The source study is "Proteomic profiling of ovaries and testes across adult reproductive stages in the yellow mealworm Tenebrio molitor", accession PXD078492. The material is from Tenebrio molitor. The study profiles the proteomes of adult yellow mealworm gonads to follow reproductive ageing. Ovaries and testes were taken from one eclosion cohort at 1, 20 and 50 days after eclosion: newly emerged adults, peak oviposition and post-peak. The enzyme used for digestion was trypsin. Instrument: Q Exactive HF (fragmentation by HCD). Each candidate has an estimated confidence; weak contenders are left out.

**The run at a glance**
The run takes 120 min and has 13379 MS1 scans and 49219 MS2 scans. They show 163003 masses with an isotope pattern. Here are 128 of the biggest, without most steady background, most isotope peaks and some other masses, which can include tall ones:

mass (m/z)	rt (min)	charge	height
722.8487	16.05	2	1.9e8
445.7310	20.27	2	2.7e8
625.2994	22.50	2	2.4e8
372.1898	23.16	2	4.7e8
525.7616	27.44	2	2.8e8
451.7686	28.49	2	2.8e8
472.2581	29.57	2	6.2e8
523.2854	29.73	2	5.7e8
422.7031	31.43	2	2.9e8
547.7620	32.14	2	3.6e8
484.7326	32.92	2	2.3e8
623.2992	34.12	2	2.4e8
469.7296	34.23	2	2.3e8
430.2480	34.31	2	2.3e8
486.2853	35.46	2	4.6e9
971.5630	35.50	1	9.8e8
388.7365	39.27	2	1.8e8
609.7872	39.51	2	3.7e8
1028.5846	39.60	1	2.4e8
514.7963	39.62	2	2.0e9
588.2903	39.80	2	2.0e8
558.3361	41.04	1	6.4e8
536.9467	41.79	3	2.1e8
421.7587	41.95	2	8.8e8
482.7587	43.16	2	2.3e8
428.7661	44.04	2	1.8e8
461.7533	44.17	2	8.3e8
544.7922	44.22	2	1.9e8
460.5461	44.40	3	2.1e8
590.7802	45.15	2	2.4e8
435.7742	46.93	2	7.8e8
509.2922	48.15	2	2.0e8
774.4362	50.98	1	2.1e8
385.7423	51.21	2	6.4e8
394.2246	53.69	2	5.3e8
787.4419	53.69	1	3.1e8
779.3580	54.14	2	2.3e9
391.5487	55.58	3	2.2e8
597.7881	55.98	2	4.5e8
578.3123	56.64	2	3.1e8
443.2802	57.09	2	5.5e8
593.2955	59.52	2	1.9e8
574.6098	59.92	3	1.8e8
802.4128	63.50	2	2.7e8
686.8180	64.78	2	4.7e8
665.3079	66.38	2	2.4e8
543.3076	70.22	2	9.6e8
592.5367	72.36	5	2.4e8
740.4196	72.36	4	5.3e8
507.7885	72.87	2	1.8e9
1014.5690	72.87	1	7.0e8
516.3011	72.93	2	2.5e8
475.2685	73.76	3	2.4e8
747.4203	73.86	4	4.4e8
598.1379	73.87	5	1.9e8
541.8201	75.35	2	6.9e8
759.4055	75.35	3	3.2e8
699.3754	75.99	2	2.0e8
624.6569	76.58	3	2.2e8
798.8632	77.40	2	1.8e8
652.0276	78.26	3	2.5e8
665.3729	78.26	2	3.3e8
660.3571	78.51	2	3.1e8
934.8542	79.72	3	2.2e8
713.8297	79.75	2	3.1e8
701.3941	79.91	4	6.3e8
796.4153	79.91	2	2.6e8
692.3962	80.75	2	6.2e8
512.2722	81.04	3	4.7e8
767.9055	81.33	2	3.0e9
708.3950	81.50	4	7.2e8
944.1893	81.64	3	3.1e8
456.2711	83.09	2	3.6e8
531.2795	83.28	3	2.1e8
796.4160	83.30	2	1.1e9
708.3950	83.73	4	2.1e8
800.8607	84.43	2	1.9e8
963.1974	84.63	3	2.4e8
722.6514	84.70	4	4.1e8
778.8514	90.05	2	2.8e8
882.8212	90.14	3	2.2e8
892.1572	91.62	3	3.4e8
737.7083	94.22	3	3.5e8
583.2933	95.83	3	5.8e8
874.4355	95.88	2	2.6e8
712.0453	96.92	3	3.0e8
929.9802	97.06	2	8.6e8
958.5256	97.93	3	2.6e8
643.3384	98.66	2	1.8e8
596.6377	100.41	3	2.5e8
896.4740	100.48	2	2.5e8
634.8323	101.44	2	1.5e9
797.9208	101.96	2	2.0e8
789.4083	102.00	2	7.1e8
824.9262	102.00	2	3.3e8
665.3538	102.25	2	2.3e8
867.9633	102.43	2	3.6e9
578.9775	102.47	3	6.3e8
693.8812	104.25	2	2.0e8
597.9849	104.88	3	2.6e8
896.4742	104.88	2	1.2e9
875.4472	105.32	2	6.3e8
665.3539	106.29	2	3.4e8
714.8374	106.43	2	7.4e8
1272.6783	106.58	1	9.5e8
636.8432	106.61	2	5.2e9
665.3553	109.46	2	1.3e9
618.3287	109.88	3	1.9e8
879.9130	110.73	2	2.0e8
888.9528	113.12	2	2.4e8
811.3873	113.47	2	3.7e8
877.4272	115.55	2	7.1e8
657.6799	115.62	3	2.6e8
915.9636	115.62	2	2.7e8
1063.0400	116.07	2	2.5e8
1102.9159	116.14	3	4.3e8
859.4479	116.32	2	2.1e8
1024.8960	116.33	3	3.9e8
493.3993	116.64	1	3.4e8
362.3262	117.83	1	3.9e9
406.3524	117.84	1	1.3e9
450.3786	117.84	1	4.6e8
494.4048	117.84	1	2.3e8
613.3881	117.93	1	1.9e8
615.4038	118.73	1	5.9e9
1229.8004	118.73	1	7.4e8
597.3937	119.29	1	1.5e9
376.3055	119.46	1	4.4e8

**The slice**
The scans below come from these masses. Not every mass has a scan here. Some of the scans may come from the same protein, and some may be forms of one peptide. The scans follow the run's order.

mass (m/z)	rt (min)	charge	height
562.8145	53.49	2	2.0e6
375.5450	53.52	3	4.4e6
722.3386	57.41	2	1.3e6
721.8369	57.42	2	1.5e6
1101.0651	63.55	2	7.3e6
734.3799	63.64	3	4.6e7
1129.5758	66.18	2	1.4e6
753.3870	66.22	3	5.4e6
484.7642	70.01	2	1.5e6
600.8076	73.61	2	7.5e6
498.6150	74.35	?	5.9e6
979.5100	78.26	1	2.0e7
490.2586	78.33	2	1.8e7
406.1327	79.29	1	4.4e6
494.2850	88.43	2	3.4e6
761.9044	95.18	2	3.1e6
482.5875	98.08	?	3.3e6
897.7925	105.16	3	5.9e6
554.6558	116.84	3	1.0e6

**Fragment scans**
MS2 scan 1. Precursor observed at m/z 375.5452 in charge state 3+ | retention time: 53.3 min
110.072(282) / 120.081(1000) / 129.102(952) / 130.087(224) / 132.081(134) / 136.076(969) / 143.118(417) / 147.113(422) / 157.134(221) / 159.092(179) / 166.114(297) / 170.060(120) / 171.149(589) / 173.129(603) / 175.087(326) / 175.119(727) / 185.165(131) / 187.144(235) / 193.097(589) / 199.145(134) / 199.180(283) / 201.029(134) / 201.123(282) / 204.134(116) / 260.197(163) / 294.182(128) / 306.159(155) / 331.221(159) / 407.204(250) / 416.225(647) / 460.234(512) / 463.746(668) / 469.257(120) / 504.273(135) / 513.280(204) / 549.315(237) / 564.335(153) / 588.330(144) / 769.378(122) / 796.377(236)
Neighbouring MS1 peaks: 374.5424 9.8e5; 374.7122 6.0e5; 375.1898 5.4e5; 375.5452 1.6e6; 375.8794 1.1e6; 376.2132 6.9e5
Assignment: VVIGYFDRR (firm, 99%)
Peaks accounted for:
110.072(282) [?] / 120.081(1000) [imm. F] / 129.102(952) [?] / 130.087(224) [?] / 132.081(134) [?] / 136.076(969) [imm. Y] / 143.118(417) [?] / 147.113(422) [?] / 157.134(221) [?] / 159.092(179) [?] / 166.114(297) [y(2)^2+] / 170.060(120) [?] / 171.149(589) [a(2)] / 173.129(603) [?] / 175.087(326) [?] / 175.119(727) [y(1)] / 185.165(131) [?] / 187.144(235) [?] / 193.097(589) [?] / 199.145(134) [b(2)] / 199.180(283) [?] / 201.029(134) [?] / 201.123(282) [?] / 204.134(116) [?] / 260.197(163) [?] / 294.182(128) [?] / 306.159(155) [?] / 331.221(159) [y(2)] / 407.204(250) [y(6)^2+] / 416.225(647) [?] / 460.234(512) [?] / 463.746(668) [y(7)^2+] / 469.257(120) [?] / 504.273(135) [y(8)-18^2+] / 513.280(204) [y(8)^2+] / 549.315(237) [?] / 564.335(153) [?] / 588.330(144) [?] / 769.378(122) [?] / 796.377(236) [y(6)-17]

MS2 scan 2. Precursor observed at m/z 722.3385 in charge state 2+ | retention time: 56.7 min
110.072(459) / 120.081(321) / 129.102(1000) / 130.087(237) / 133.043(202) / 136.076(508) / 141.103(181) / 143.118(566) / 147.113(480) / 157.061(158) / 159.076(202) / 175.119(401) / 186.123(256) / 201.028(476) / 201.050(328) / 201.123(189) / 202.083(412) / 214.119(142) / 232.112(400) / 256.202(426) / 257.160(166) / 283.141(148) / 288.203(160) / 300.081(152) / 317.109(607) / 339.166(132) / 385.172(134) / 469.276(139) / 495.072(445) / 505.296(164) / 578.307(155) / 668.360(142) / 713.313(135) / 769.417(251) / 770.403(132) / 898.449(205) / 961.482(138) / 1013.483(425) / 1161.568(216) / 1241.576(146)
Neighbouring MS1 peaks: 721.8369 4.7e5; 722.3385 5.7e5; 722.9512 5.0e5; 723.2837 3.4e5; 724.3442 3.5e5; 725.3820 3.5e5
Assignment: SNDLDETYTGSLK selected as M+1 (firm, 99%)
Peaks accounted for:
110.072(459) [?] / 120.081(321) [?] / 129.102(1000) [y(1)-18] / 130.087(237) [y(1)-17] / 133.043(202) [?] / 136.076(508) [imm. Y] / 141.103(181) [?] / 143.118(566) [?] / 147.113(480) [y(1)] / 157.061(158) [?] / 159.076(202) [?] / 175.119(401) [?] / 186.123(256) [?] / 201.028(476) [?] / 201.050(328) [?] / 201.123(189) [?] / 202.083(412) [b(2)] / 214.119(142) [?] / 232.112(400) [?] / 256.202(426) [?] / 257.160(166) [?] / 283.141(148) [?] / 288.203(160) [?] / 300.081(152) [b(3)-17] / 317.109(607) [b(3)] / 339.166(132) [?] / 385.172(134) [?] / 469.276(139) [?] / 495.072(445) [?] / 505.296(164) [y(5)] / 578.307(155) [?] / 668.360(142) [y(6)] / 713.313(135) [precursor-17^2+] / 769.417(251) [y(7)] / 770.403(132) [?] / 898.449(205) [y(8)] / 961.482(138) [?] / 1013.483(425) [y(9)] / 1161.568(216) [?] / 1241.576(146) [y(11)]

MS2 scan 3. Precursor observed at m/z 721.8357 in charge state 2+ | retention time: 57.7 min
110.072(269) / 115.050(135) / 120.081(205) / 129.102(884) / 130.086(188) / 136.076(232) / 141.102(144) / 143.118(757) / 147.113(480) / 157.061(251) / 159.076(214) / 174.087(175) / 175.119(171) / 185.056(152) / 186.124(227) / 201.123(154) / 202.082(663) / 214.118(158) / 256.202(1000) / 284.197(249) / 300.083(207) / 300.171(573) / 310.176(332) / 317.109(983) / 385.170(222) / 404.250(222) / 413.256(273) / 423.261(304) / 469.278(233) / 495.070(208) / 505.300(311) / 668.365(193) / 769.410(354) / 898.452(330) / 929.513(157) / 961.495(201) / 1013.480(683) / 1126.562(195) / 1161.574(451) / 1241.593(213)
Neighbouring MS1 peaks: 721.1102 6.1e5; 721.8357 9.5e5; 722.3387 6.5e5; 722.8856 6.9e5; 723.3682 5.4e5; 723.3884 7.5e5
Assignment: SNDLDETYTGSLK (firm, 99%)
Peaks accounted for:
110.072(269) [?] / 115.050(135) [?] / 120.081(205) [?] / 129.102(884) [y(1)-18] / 130.086(188) [y(1)-17] / 136.076(232) [imm. Y] / 141.102(144) [?] / 143.118(757) [?] / 147.113(480) [y(1)] / 157.061(251) [?] / 159.076(214) [int. TG] / 174.087(175) [a(2)] / 175.119(171) [?] / 185.056(152) [b(2)-17] / 186.124(227) [?] / 201.123(154) [int. SL] / 202.082(663) [b(2)] / 214.118(158) [?] / 256.202(1000) [?] / 284.197(249) [?] / 300.083(207) [b(3)-17] / 300.171(573) [?] / 310.176(332) [?] / 317.109(983) [b(3)] / 385.170(222) [?] / 404.250(222) [y(4)] / 413.256(273) [?] / 423.261(304) [?] / 469.278(233) [?] / 495.070(208) [?] / 505.300(311) [y(5)] / 668.365(193) [y(6)] / 769.410(354) [y(7)] / 898.452(330) [y(8)] / 929.513(157) [?] / 961.495(201) [?] / 1013.480(683) [y(9)] / 1126.562(195) [y(10)] / 1161.574(451) [?] / 1241.593(213) [y(11)]

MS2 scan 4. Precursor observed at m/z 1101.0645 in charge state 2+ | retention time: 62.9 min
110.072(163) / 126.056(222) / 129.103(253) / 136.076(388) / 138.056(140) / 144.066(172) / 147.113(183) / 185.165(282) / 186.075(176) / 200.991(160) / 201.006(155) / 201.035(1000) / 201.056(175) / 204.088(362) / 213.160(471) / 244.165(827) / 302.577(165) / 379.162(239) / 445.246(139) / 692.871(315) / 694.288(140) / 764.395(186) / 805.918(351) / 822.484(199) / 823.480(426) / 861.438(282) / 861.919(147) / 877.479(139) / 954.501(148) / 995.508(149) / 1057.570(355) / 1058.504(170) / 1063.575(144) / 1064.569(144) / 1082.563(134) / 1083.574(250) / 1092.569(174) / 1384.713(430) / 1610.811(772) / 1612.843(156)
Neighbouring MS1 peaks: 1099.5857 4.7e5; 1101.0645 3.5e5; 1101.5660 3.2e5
Assignment: LVYSQPEPSHSVIYQTQPK (good, 90%)
Peaks accounted for:
110.072(163) [imm. H] / 126.056(222) [?] / 129.103(253) [y(1)-18] / 136.076(388) [imm. Y] / 138.056(140) [?] / 144.066(172) [?] / 147.113(183) [y(1)] / 185.165(282) [a(2)] / 186.075(176) [?] / 200.991(160) [?] / 201.006(155) [?] / 201.035(1000) [?] / 201.056(175) [?] / 204.088(362) [?] / 213.160(471) [b(2)] / 244.165(827) [y(2)] / 302.577(165) [?] / 379.162(239) [int. YSQ] / 445.246(139) [b(4)-18] / 692.871(315) [y(12)^2+] / 694.288(140) [?] / 764.395(186) [y(6)] / 805.918(351) [y(14)^2+] / 822.484(199) [?] / 823.480(426) [?] / 861.438(282) [y(15)-17^2+] / 861.919(147) [?] / 877.479(139) [y(7)] / 954.501(148) [?] / 995.508(149) [?] / 1057.570(355) [?] / 1058.504(170) [?] / 1063.575(144) [y(9)] / 1064.569(144) [y(9) 13C] / 1082.563(134) [?] / 1083.574(250) [?] / 1092.569(174) [precursor-17^2+] / 1384.713(430) [y(12)] / 1610.811(772) [y(14)] / 1612.843(156) [?]

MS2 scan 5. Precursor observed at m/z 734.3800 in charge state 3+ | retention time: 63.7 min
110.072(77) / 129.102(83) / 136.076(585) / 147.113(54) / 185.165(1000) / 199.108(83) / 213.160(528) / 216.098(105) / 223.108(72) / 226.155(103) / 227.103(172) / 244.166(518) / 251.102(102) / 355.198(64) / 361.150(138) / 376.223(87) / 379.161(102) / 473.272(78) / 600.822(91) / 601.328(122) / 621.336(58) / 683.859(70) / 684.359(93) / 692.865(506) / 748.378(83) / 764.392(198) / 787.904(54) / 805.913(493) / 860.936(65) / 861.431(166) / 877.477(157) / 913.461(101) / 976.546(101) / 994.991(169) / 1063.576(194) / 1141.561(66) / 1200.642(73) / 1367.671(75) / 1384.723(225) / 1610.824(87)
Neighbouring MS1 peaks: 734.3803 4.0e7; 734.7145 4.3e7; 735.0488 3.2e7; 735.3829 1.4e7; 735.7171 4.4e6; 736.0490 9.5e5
The same neutral mass as scan 4, in a different charge state. The peaks in common include scan 4's y(2), y(6), y(7), y(9), y(12), y(12)^2+, y(14) and y(14)^2+.
Assignment: LVYSQPEPSHSVIYQTQPK (firm, 99%)
Peaks accounted for:
110.072(77) [imm. H] / 129.102(83) [y(1)-18] / 136.076(585) [imm. Y] / 147.113(54) [y(1)] / 185.165(1000) [a(2)] / 199.108(83) [int. PE-28] / 213.160(528) [b(2)] / 216.098(105) [int. SQ] / 223.108(72) [int. YS-28] / 226.155(103) [y(2)-18] / 227.103(172) [int. PE] / 244.166(518) [y(2)] / 251.102(102) [int. YS] / 355.198(64) [y(3)-17] / 361.150(138) [int. YSQ-18] / 376.223(87) [b(3)] / 379.161(102) [int. YSQ] / 473.272(78) [y(4)] / 600.822(91) [y(10)^2+] / 601.328(122) [y(5)] / 621.336(58) [int. PSHSVI] / 683.859(70) [y(12)-18^2+] / 684.359(93) [y(12)-18^2+ 13C] / 692.865(506) [y(12)^2+] / 748.378(83) [y(13)-18^2+] / 764.392(198) [y(6)] / 787.904(54) [?] / 805.913(493) [y(14)^2+] / 860.936(65) [y(15)-18^2+] / 861.431(166) [y(15)-17^2+] / 877.477(157) [y(7)] / 913.461(101) [y(16)^2+] / 976.546(101) [y(8)] / 994.991(169) [y(17)^2+] / 1063.576(194) [y(9)] / 1141.561(66) [?] / 1200.642(73) [y(10)] / 1367.671(75) [?] / 1384.723(225) [y(12)] / 1610.824(87) [y(14)]

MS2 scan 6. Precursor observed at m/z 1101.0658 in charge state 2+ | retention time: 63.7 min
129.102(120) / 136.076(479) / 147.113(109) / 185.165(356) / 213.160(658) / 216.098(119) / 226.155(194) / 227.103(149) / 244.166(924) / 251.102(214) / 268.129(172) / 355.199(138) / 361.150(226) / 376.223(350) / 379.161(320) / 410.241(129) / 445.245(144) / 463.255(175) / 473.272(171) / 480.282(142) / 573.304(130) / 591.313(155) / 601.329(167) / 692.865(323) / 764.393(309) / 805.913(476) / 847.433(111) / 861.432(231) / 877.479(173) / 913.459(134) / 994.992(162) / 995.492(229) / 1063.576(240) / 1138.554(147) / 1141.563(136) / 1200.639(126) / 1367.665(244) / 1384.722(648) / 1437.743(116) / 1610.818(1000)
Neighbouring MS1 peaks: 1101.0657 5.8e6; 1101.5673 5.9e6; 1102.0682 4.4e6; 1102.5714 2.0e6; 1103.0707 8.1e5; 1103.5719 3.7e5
Same neutral mass as scan 5, at another charge and at about the same time. Recurring here: scan 5's y(9), y(10), y(12), y(12)^2+, y(14), y(14)^2+, y(16)^2+ and y(17)^2+.
Assignment: LVYSQPEPSHSVIYQTQPK (firm, 99%)
Peaks accounted for:
129.102(120) [y(1)-18] / 136.076(479) [imm. Y] / 147.113(109) [y(1)] / 185.165(356) [a(2)] / 213.160(658) [b(2)] / 216.098(119) [int. SQ] / 226.155(194) [y(2)-18] / 227.103(149) [int. PE] / 244.166(924) [y(2)] / 251.102(214) [int. YS] / 268.129(172) [?] / 355.199(138) [y(3)-17] / 361.150(226) [int. YSQ-18] / 376.223(350) [b(3)] / 379.161(320) [int. YSQ] / 410.241(129) [?] / 445.245(144) [b(4)-18] / 463.255(175) [b(4)] / 473.272(171) [y(4)] / 480.282(142) [?] / 573.304(130) [b(5)-18] / 591.313(155) [b(5)] / 601.329(167) [y(5)] / 692.865(323) [y(12)^2+] / 764.393(309) [y(6)] / 805.913(476) [y(14)^2+] / 847.433(111) [?] / 861.432(231) [y(15)-17^2+] / 877.479(173) [y(7)] / 913.459(134) [y(16)^2+] / 994.992(162) [y(17)^2+] / 995.492(229) [y(17)^2+ 13C] / 1063.576(240) [y(9)] / 1138.554(147) [b(10)] / 1141.563(136) [?] / 1200.639(126) [y(10)] / 1367.665(244) [?] / 1384.722(648) [y(12)] / 1437.743(116) [b(13)] / 1610.818(1000) [y(14)]

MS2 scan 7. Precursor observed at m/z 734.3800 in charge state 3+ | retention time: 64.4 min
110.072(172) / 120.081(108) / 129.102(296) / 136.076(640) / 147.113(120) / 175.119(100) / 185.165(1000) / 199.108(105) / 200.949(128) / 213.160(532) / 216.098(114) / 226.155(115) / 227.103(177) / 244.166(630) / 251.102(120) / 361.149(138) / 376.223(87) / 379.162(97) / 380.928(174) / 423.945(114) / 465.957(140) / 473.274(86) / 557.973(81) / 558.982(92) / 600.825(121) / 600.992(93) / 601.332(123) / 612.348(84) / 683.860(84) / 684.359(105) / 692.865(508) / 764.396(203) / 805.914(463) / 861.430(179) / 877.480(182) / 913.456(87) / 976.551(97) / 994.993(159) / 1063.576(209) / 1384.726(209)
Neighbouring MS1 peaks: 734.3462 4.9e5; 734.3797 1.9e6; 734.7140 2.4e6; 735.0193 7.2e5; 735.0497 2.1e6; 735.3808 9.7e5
The same precursor as scan 5. The peaks in common include that scan's y(8), y(9), y(10)^2+, y(12), y(12)^2+, y(14)^2+, y(16)^2+ and y(17)^2+.
Assignment: LVYSQPEPSHSVIYQTQPK (firm, 99%)
Peaks accounted for:
110.072(172) [imm. H] / 120.081(108) [?] / 129.102(296) [y(1)-18] / 136.076(640) [imm. Y] / 147.113(120) [y(1)] / 175.119(100) [?] / 185.165(1000) [a(2)] / 199.108(105) [int. PE-28] / 200.949(128) [?] / 213.160(532) [b(2)] / 216.098(114) [int. SQ] / 226.155(115) [y(2)-18] / 227.103(177) [int. PE] / 244.166(630) [y(2)] / 251.102(120) [int. YS] / 361.149(138) [int. YSQ-18] / 376.223(87) [b(3)] / 379.162(97) [int. YSQ] / 380.928(174) [?] / 423.945(114) [?] / 465.957(140) [?] / 473.274(86) [y(4)] / 557.973(81) [?] / 558.982(92) [?] / 600.825(121) [y(10)^2+] / 600.992(93) [?] / 601.332(123) [y(5)] / 612.348(84) [?] / 683.860(84) [y(12)-18^2+] / 684.359(105) [y(12)-17^2+] / 692.865(508) [y(12)^2+] / 764.396(203) [y(6)] / 805.914(463) [y(14)^2+] / 861.430(179) [y(15)-17^2+] / 877.480(182) [y(7)] / 913.456(87) [y(16)^2+] / 976.551(97) [y(8)] / 994.993(159) [y(17)^2+] / 1063.576(209) [y(9)] / 1384.726(209) [y(12)]

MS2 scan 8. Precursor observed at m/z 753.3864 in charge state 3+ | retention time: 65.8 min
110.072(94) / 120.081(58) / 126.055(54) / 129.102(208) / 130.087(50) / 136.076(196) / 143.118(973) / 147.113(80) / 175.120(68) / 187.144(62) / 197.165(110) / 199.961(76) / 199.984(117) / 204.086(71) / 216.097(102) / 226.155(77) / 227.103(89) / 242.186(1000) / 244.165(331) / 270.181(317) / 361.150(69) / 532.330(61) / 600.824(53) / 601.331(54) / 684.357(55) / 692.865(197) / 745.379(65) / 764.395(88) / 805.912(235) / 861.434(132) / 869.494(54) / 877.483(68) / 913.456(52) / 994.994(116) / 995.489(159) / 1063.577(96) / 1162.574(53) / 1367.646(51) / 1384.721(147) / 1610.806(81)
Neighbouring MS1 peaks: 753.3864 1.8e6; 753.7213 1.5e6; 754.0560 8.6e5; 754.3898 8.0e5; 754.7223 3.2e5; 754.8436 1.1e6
Against scan 5, this peptide measures about 57.02 Da heavier. Shared peaks include that scan's y(9), y(10)^2+, y(12), y(12)^2+, y(14), y(14)^2+, y(16)^2+ and y(17)^2+. Moved by the same mass: scan 5's b(2) to 270.181.
Assignment: (cam)-LVYSQPEPSHSVIYQTQPK (fair, 70%) or anything else (speculative, 30%)
Peaks accounted for:
110.072(94) [imm. H] / 120.081(58) [?] / 126.055(54) [?] / 129.102(208) [y(1)-18] / 130.087(50) [y(1)-17] / 136.076(196) [imm. Y] / 143.118(973) [a(1)] / 147.113(80) [y(1)] / 175.120(68) [?] / 187.144(62) [?] / 197.165(110) [?] / 199.961(76) [?] / 199.984(117) [?] / 204.086(71) [?] / 216.097(102) [int. SQ] / 226.155(77) [y(2)-18] / 227.103(89) [int. PE] / 242.186(1000) [a(2)] / 244.165(331) [y(2)] / 270.181(317) [b(2)] / 361.150(69) [?] / 532.330(61) [?] / 600.824(53) [y(10)^2+] / 601.331(54) [y(5)] / 684.357(55) [y(12)-17^2+] / 692.865(197) [y(12)^2+] / 745.379(65) [?] / 764.395(88) [y(6)] / 805.912(235) [y(14)^2+] / 861.434(132) [y(15)-17^2+] / 869.494(54) [?] / 877.483(68) [y(7)] / 913.456(52) [y(16)^2+] / 994.994(116) [y(17)^2+] / 995.489(159) [y(17)^2+ 13C] / 1063.577(96) [y(9)] / 1162.574(53) [?] / 1367.646(51) [?] / 1384.721(147) [y(12)] / 1610.806(81) [y(14)]

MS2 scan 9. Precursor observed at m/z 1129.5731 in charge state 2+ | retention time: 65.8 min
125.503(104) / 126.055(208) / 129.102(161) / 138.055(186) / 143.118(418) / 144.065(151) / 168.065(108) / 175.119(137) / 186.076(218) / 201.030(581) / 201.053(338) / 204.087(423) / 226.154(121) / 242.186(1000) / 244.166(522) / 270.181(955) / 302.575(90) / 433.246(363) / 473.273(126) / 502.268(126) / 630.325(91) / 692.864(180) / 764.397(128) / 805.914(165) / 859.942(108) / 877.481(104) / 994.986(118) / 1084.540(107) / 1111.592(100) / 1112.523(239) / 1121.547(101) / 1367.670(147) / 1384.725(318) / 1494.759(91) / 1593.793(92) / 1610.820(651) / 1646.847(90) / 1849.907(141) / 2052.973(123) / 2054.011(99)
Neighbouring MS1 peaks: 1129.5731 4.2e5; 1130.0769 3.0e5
Assignment: (cam)-LVYSQPEPSHSVIYQTQPK (tentative, 40%) or anything else (tentative, 60%)
Peaks accounted for:
125.503(104) [?] / 126.055(208) [?] / 129.102(161) [y(1)-18] / 138.055(186) [?] / 143.118(418) [a(1)] / 144.065(151) [?] / 168.065(108) [?] / 175.119(137) [?] / 186.076(218) [?] / 201.030(581) [?] / 201.053(338) [?] / 204.087(423) [?] / 226.154(121) [y(2)-18] / 242.186(1000) [a(2)] / 244.166(522) [y(2)] / 270.181(955) [b(2)] / 302.575(90) [?] / 433.246(363) [b(3)] / 473.273(126) [y(4)] / 502.268(126) [b(4)-18] / 630.325(91) [b(5)-18] / 692.864(180) [y(12)^2+] / 764.397(128) [y(6)] / 805.914(165) [y(14)^2+] / 859.942(108) [?] / 877.481(104) [y(7)] / 994.986(118) [y(17)^2+] / 1084.540(107) [?] / 1111.592(100) [?] / 1112.523(239) [?] / 1121.547(101) [?] / 1367.670(147) [?] / 1384.725(318) [y(12)] / 1494.759(91) [b(13)] / 1593.793(92) [y(14)-17] / 1610.820(651) [y(14)] / 1646.847(90) [?] / 1849.907(141) [?] / 2052.973(123) [?] / 2054.011(99) [?]

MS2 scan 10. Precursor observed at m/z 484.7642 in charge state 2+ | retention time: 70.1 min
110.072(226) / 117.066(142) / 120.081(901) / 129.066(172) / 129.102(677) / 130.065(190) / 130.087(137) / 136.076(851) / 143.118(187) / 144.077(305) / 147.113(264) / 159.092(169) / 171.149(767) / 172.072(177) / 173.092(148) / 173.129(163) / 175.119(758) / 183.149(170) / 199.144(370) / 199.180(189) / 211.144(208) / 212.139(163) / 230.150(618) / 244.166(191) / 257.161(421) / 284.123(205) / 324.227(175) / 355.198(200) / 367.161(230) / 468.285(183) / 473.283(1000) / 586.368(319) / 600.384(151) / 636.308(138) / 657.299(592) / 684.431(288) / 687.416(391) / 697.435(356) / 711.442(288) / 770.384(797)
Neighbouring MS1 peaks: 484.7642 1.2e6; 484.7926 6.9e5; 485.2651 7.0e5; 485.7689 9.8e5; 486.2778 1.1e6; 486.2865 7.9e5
Assignment: VVIGYFDR (good, 90%)
Peaks accounted for:
110.072(226) [?] / 117.066(142) [?] / 120.081(901) [imm. F] / 129.066(172) [?] / 129.102(677) [?] / 130.065(190) [?] / 130.087(137) [?] / 136.076(851) [imm. Y] / 143.118(187) [?] / 144.077(305) [?] / 147.113(264) [?] / 159.092(169) [?] / 171.149(767) [a(2)] / 172.072(177) [?] / 173.092(148) [?] / 173.129(163) [?] / 175.119(758) [y(1)] / 183.149(170) [?] / 199.144(370) [b(2)] / 199.180(189) [?] / 211.144(208) [?] / 212.139(163) [?] / 230.150(618) [?] / 244.166(191) [?] / 257.161(421) [?] / 284.123(205) [?] / 324.227(175) [?] / 355.198(200) [?] / 367.161(230) [?] / 468.285(183) [?] / 473.283(1000) [?] / 586.368(319) [?] / 600.384(151) [?] / 636.308(138) [?] / 657.299(592) [y(5)] / 684.431(288) [?] / 687.416(391) [?] / 697.435(356) [?] / 711.442(288) [?] / 770.384(797) [y(6)]

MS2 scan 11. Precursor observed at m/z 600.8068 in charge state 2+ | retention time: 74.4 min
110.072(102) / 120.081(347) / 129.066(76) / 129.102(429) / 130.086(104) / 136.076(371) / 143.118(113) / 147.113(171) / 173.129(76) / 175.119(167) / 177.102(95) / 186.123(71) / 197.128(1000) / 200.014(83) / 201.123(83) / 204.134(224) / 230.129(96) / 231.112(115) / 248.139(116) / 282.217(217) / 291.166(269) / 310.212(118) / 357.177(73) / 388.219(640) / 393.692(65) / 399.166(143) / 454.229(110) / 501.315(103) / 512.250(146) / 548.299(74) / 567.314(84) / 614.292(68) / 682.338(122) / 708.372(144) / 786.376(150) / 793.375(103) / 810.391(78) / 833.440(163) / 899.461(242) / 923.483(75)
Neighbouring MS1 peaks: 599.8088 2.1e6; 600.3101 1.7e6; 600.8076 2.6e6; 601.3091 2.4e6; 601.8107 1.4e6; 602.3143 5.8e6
Assignment: QFIQDLYSGK selected as M+2 (good, 90%)
Peaks accounted for:
110.072(102) [?] / 120.081(347) [imm. F] / 129.066(76) [?] / 129.102(429) [y(1)-18] / 130.086(104) [y(1)-17] / 136.076(371) [imm. Y] / 143.118(113) [?] / 147.113(171) [y(1)] / 173.129(76) [?] / 175.119(167) [?] / 177.102(95) [?] / 186.123(71) [y(2)-18] / 197.128(1000) [?] / 200.014(83) [?] / 201.123(83) [?] / 204.134(224) [y(2)] / 230.129(96) [?] / 231.112(115) [?] / 248.139(116) [a(2)] / 282.217(217) [?] / 291.166(269) [y(3)] / 310.212(118) [?] / 357.177(73) [int. IQD] / 388.219(640) [?] / 393.692(65) [?] / 399.166(143) [?] / 454.229(110) [y(4)] / 501.315(103) [?] / 512.250(146) [?] / 548.299(74) [?] / 567.314(84) [y(5)] / 614.292(68) [b(5)-18] / 682.338(122) [y(6)] / 708.372(144) [?] / 786.376(150) [?] / 793.375(103) [y(7)-17] / 810.391(78) [y(7)] / 833.440(163) [?] / 899.461(242) [?] / 923.483(75) [y(8)]

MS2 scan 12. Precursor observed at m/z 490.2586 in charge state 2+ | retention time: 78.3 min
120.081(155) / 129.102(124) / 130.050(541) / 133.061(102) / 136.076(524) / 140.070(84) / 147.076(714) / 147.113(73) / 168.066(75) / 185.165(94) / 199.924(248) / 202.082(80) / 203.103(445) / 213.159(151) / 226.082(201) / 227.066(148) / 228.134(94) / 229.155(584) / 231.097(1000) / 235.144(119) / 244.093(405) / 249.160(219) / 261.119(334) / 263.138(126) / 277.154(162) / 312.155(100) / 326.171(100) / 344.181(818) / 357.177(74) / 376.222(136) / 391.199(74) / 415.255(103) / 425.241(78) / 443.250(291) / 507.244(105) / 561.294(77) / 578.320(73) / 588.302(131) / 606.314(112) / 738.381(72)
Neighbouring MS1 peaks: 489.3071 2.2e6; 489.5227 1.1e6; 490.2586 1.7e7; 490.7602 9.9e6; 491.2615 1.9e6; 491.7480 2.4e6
Assignment: TELVYLNQ (firm, 99%)
Peaks accounted for:
120.081(155) [?] / 129.102(124) [?] / 130.050(541) [y(1)-17] / 133.061(102) [?] / 136.076(524) [imm. Y] / 140.070(84) [?] / 147.076(714) [y(1)] / 147.113(73) [?] / 168.066(75) [?] / 185.165(94) [int. LV-28] / 199.924(248) [?] / 202.082(80) [?] / 203.103(445) [a(2)] / 213.159(151) [int. LV] / 226.082(201) [?] / 227.066(148) [?] / 228.134(94) [int. LN] / 229.155(584) [?] / 231.097(1000) [b(2)] / 235.144(119) [int. VY-28] / 244.093(405) [y(2)-17] / 249.160(219) [int. YL-28] / 261.119(334) [y(2)] / 263.138(126) [int. VY] / 277.154(162) [int. YL] / 312.155(100) [?] / 326.171(100) [b(3)-18] / 344.181(818) [b(3)] / 357.177(74) [y(3)-17] / 376.222(136) [int. LVY] / 391.199(74) [int. YLN] / 415.255(103) [a(4)] / 425.241(78) [b(4)-18] / 443.250(291) [b(4)] / 507.244(105) [?] / 561.294(77) [?] / 578.320(73) [a(5)] / 588.302(131) [b(5)-18] / 606.314(112) [b(5)] / 738.381(72) [?]

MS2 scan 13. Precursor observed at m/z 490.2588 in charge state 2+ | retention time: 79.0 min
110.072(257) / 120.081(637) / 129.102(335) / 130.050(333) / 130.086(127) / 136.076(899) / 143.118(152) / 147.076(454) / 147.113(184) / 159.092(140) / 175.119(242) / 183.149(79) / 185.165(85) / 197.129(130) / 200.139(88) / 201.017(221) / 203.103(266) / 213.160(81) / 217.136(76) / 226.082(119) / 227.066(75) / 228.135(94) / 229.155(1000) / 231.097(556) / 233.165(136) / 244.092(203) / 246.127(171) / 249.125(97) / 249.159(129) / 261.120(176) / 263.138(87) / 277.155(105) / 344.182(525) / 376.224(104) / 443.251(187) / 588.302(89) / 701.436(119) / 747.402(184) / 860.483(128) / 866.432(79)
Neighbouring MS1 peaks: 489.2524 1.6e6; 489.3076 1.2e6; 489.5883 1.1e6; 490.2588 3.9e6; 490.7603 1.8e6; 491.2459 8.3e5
The same precursor as scan 12. Recurring here: that scan's b(2), b(3), b(4), y(1) and y(2).
Assignment: TELVYLNQ (firm, 98%)
Peaks accounted for:
110.072(257) [?] / 120.081(637) [?] / 129.102(335) [?] / 130.050(333) [y(1)-17] / 130.086(127) [?] / 136.076(899) [imm. Y] / 143.118(152) [?] / 147.076(454) [y(1)] / 147.113(184) [?] / 159.092(140) [?] / 175.119(242) [?] / 183.149(79) [?] / 185.165(85) [int. LV-28] / 197.129(130) [?] / 200.139(88) [int. LN-28] / 201.017(221) [?] / 203.103(266) [a(2)] / 213.160(81) [int. LV] / 217.136(76) [?] / 226.082(119) [?] / 227.066(75) [?] / 228.135(94) [int. LN] / 229.155(1000) [?] / 231.097(556) [b(2)] / 233.165(136) [?] / 244.092(203) [y(2)-17] / 246.127(171) [?] / 249.125(97) [?] / 249.159(129) [int. YL-28] / 261.120(176) [y(2)] / 263.138(87) [int. VY] / 277.155(105) [int. YL] / 344.182(525) [b(3)] / 376.224(104) [int. LVY] / 443.251(187) [b(4)] / 588.302(89) [b(5)-18] / 701.436(119) [?] / 747.402(184) [?] / 860.483(128) [?] / 866.432(79) [?]

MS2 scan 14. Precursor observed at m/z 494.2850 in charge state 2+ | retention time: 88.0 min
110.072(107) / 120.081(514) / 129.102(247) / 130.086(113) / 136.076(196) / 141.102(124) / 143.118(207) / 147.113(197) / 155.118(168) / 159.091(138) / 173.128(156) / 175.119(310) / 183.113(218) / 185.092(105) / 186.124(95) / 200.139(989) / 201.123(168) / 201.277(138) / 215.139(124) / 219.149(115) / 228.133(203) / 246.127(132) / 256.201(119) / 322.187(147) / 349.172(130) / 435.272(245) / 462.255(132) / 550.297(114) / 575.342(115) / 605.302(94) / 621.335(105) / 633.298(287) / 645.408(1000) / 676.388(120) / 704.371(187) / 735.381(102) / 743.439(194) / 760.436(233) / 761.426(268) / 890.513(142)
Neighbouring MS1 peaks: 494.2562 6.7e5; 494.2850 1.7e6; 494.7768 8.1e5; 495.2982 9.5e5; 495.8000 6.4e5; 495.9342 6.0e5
Assignment: NIDPLIFR (firm, 98%)
Peaks accounted for:
110.072(107) [?] / 120.081(514) [imm. F] / 129.102(247) [?] / 130.086(113) [?] / 136.076(196) [?] / 141.102(124) [?] / 143.118(207) [?] / 147.113(197) [?] / 155.118(168) [?] / 159.091(138) [?] / 173.128(156) [?] / 175.119(310) [y(1)] / 183.113(218) [?] / 185.092(105) [?] / 186.124(95) [?] / 200.139(989) [a(2)] / 201.123(168) [?] / 201.277(138) [?] / 215.139(124) [?] / 219.149(115) [?] / 228.133(203) [b(2)] / 246.127(132) [?] / 256.201(119) [?] / 322.187(147) [y(2)] / 349.172(130) [?] / 435.272(245) [y(3)] / 462.255(132) [?] / 550.297(114) [?] / 575.342(115) [?] / 605.302(94) [?] / 621.335(105) [?] / 633.298(287) [?] / 645.408(1000) [y(5)] / 676.388(120) [?] / 704.371(187) [?] / 735.381(102) [?] / 743.439(194) [?] / 760.436(233) [y(6)] / 761.426(268) [?] / 890.513(142) [?]

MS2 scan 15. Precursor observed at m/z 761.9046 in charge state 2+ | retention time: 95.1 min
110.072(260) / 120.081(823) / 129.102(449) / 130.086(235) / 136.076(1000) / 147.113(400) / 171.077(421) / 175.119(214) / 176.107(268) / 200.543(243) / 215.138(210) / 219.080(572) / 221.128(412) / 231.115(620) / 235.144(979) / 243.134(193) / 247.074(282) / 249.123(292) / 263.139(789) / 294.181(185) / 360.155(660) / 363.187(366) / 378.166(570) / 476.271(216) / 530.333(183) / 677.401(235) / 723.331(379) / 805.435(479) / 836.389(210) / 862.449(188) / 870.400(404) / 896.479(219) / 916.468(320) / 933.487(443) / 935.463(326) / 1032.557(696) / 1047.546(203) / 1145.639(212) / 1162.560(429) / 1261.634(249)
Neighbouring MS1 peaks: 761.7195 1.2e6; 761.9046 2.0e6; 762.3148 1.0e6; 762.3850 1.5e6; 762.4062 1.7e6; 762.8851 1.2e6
Assignment: FTEIVQTDLLSEK (firm, 99%)
Peaks accounted for:
110.072(260) [?] / 120.081(823) [imm. F] / 129.102(449) [y(1)-18] / 130.086(235) [y(1)-17] / 136.076(1000) [?] / 147.113(400) [y(1)] / 171.077(421) [?] / 175.119(214) [?] / 176.107(268) [?] / 200.543(243) [?] / 215.138(210) [int. EI-28] / 219.080(572) [?] / 221.128(412) [a(2)] / 231.115(620) [b(2)-18] / 235.144(979) [?] / 243.134(193) [int. EI] / 247.074(282) [?] / 249.123(292) [b(2)] / 263.139(789) [?] / 294.181(185) [?] / 360.155(660) [b(3)-18] / 363.187(366) [y(3)] / 378.166(570) [b(3)] / 476.271(216) [y(4)] / 530.333(183) [?] / 677.401(235) [?] / 723.331(379) [?] / 805.435(479) [y(7)] / 836.389(210) [?] / 862.449(188) [?] / 870.400(404) [?] / 896.479(219) [?] / 916.468(320) [y(8)-17] / 933.487(443) [y(8)] / 935.463(326) [?] / 1032.557(696) [y(9)] / 1047.546(203) [b(9)] / 1145.639(212) [y(10)] / 1162.560(429) [?] / 1261.634(249) [?]

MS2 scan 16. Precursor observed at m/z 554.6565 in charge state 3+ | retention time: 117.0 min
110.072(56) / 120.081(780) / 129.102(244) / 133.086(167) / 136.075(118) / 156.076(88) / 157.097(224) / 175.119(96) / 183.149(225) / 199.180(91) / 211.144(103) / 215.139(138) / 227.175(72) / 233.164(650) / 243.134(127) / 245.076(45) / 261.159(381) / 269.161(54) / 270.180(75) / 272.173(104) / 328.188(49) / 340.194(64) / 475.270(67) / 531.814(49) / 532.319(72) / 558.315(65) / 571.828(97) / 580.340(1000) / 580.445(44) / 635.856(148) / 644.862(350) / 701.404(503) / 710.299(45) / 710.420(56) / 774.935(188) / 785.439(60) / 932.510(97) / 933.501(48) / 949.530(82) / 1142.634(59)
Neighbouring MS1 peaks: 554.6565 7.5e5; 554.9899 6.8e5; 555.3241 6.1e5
Assignment: LFIEPIFNLFRPR (firm, 99%)
Peaks accounted for:
110.072(56) [?] / 120.081(780) [imm. F] / 129.102(244) [?] / 133.086(167) [?] / 136.075(118) [?] / 156.076(88) [?] / 157.097(224) [?] / 175.119(96) [y(1)] / 183.149(225) [int. PI-28] / 199.180(91) [?] / 211.144(103) [int. PI] / 215.139(138) [int. IE-28] / 227.175(72) [?] / 233.164(650) [a(2)] / 243.134(127) [int. IE] / 245.076(45) [?] / 261.159(381) [b(2)] / 269.161(54) [?] / 270.180(75) [?] / 272.173(104) [y(2)] / 328.188(49) [?] / 340.194(64) [?] / 475.270(67) [y(7)^2+] / 531.814(49) [y(8)^2+] / 532.319(72) [?] / 558.315(65) [y(4)-17] / 571.828(97) [y(9)-17^2+] / 580.340(1000) [y(9)^2+] / 580.445(44) [?] / 635.856(148) [y(10)-18^2+] / 644.862(350) [y(10)^2+] / 701.404(503) [y(11)^2+] / 710.299(45) [?] / 710.420(56) [?] / 774.935(188) [y(12)^2+] / 785.439(60) [y(6)-17] / 932.510(97) [y(7)-17] / 933.501(48) [?] / 949.530(82) [y(7)] / 1142.634(59) [y(9)-17]

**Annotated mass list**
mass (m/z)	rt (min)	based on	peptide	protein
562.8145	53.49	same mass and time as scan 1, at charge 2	VVIGYFDRR	Uncharacterized protein (A0A8J6HBV1)
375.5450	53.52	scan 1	VVIGYFDRR	Uncharacterized protein (A0A8J6HBV1)
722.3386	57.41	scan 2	SNDLDETYTGSLK selected as M+1	Uncharacterized protein (A0A8J6HBV1)
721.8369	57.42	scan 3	SNDLDETYTGSLK	Uncharacterized protein (A0A8J6HBV1)
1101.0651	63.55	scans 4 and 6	LVYSQPEPSHSVIYQTQPK	SP23
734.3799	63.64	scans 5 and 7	LVYSQPEPSHSVIYQTQPK	SP23
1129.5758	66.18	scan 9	(cam)-LVYSQPEPSHSVIYQTQPK (only a guess)	SP23, if the peptide is right
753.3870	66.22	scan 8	(cam)-LVYSQPEPSHSVIYQTQPK (uncertain)	SP23, if the peptide is right
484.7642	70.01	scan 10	VVIGYFDR	Uncharacterized protein (A0A8J6HBV1)
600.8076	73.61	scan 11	QFIQDLYSGK selected as M+2	Uncharacterized protein (A0A8J6HBV1)
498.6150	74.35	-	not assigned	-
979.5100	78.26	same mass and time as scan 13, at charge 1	TELVYLNQ	SP23
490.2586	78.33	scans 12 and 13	TELVYLNQ	SP23
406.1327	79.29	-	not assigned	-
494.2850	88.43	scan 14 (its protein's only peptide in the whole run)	NIDPLIFR	inx (rests on one peptide)
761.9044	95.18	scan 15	FTEIVQTDLLSEK	Uncharacterized protein (A0A8J6HBV1)
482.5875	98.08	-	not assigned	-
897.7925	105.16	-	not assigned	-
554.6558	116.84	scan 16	LFIEPIFNLFRPR	SP23

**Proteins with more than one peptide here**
- Scans 1, 2, 3, 10, 11 and 15: 5 peptides of Uncharacterized protein (GEV33_011415, A0A8J6HBV1). These scans cover residues 911-919, 968-980, 1031-1043 and 1098-1107 of its 2255 residues.
- Scans 4, 5, 6, 7, 12, 13 and 16: 3 peptides of Spermatophorin SP23 (SP23, Q27022). These scans cover residues 87-99 and 156-182 of its 182 residues. Scans 8 and 9 may belong here too.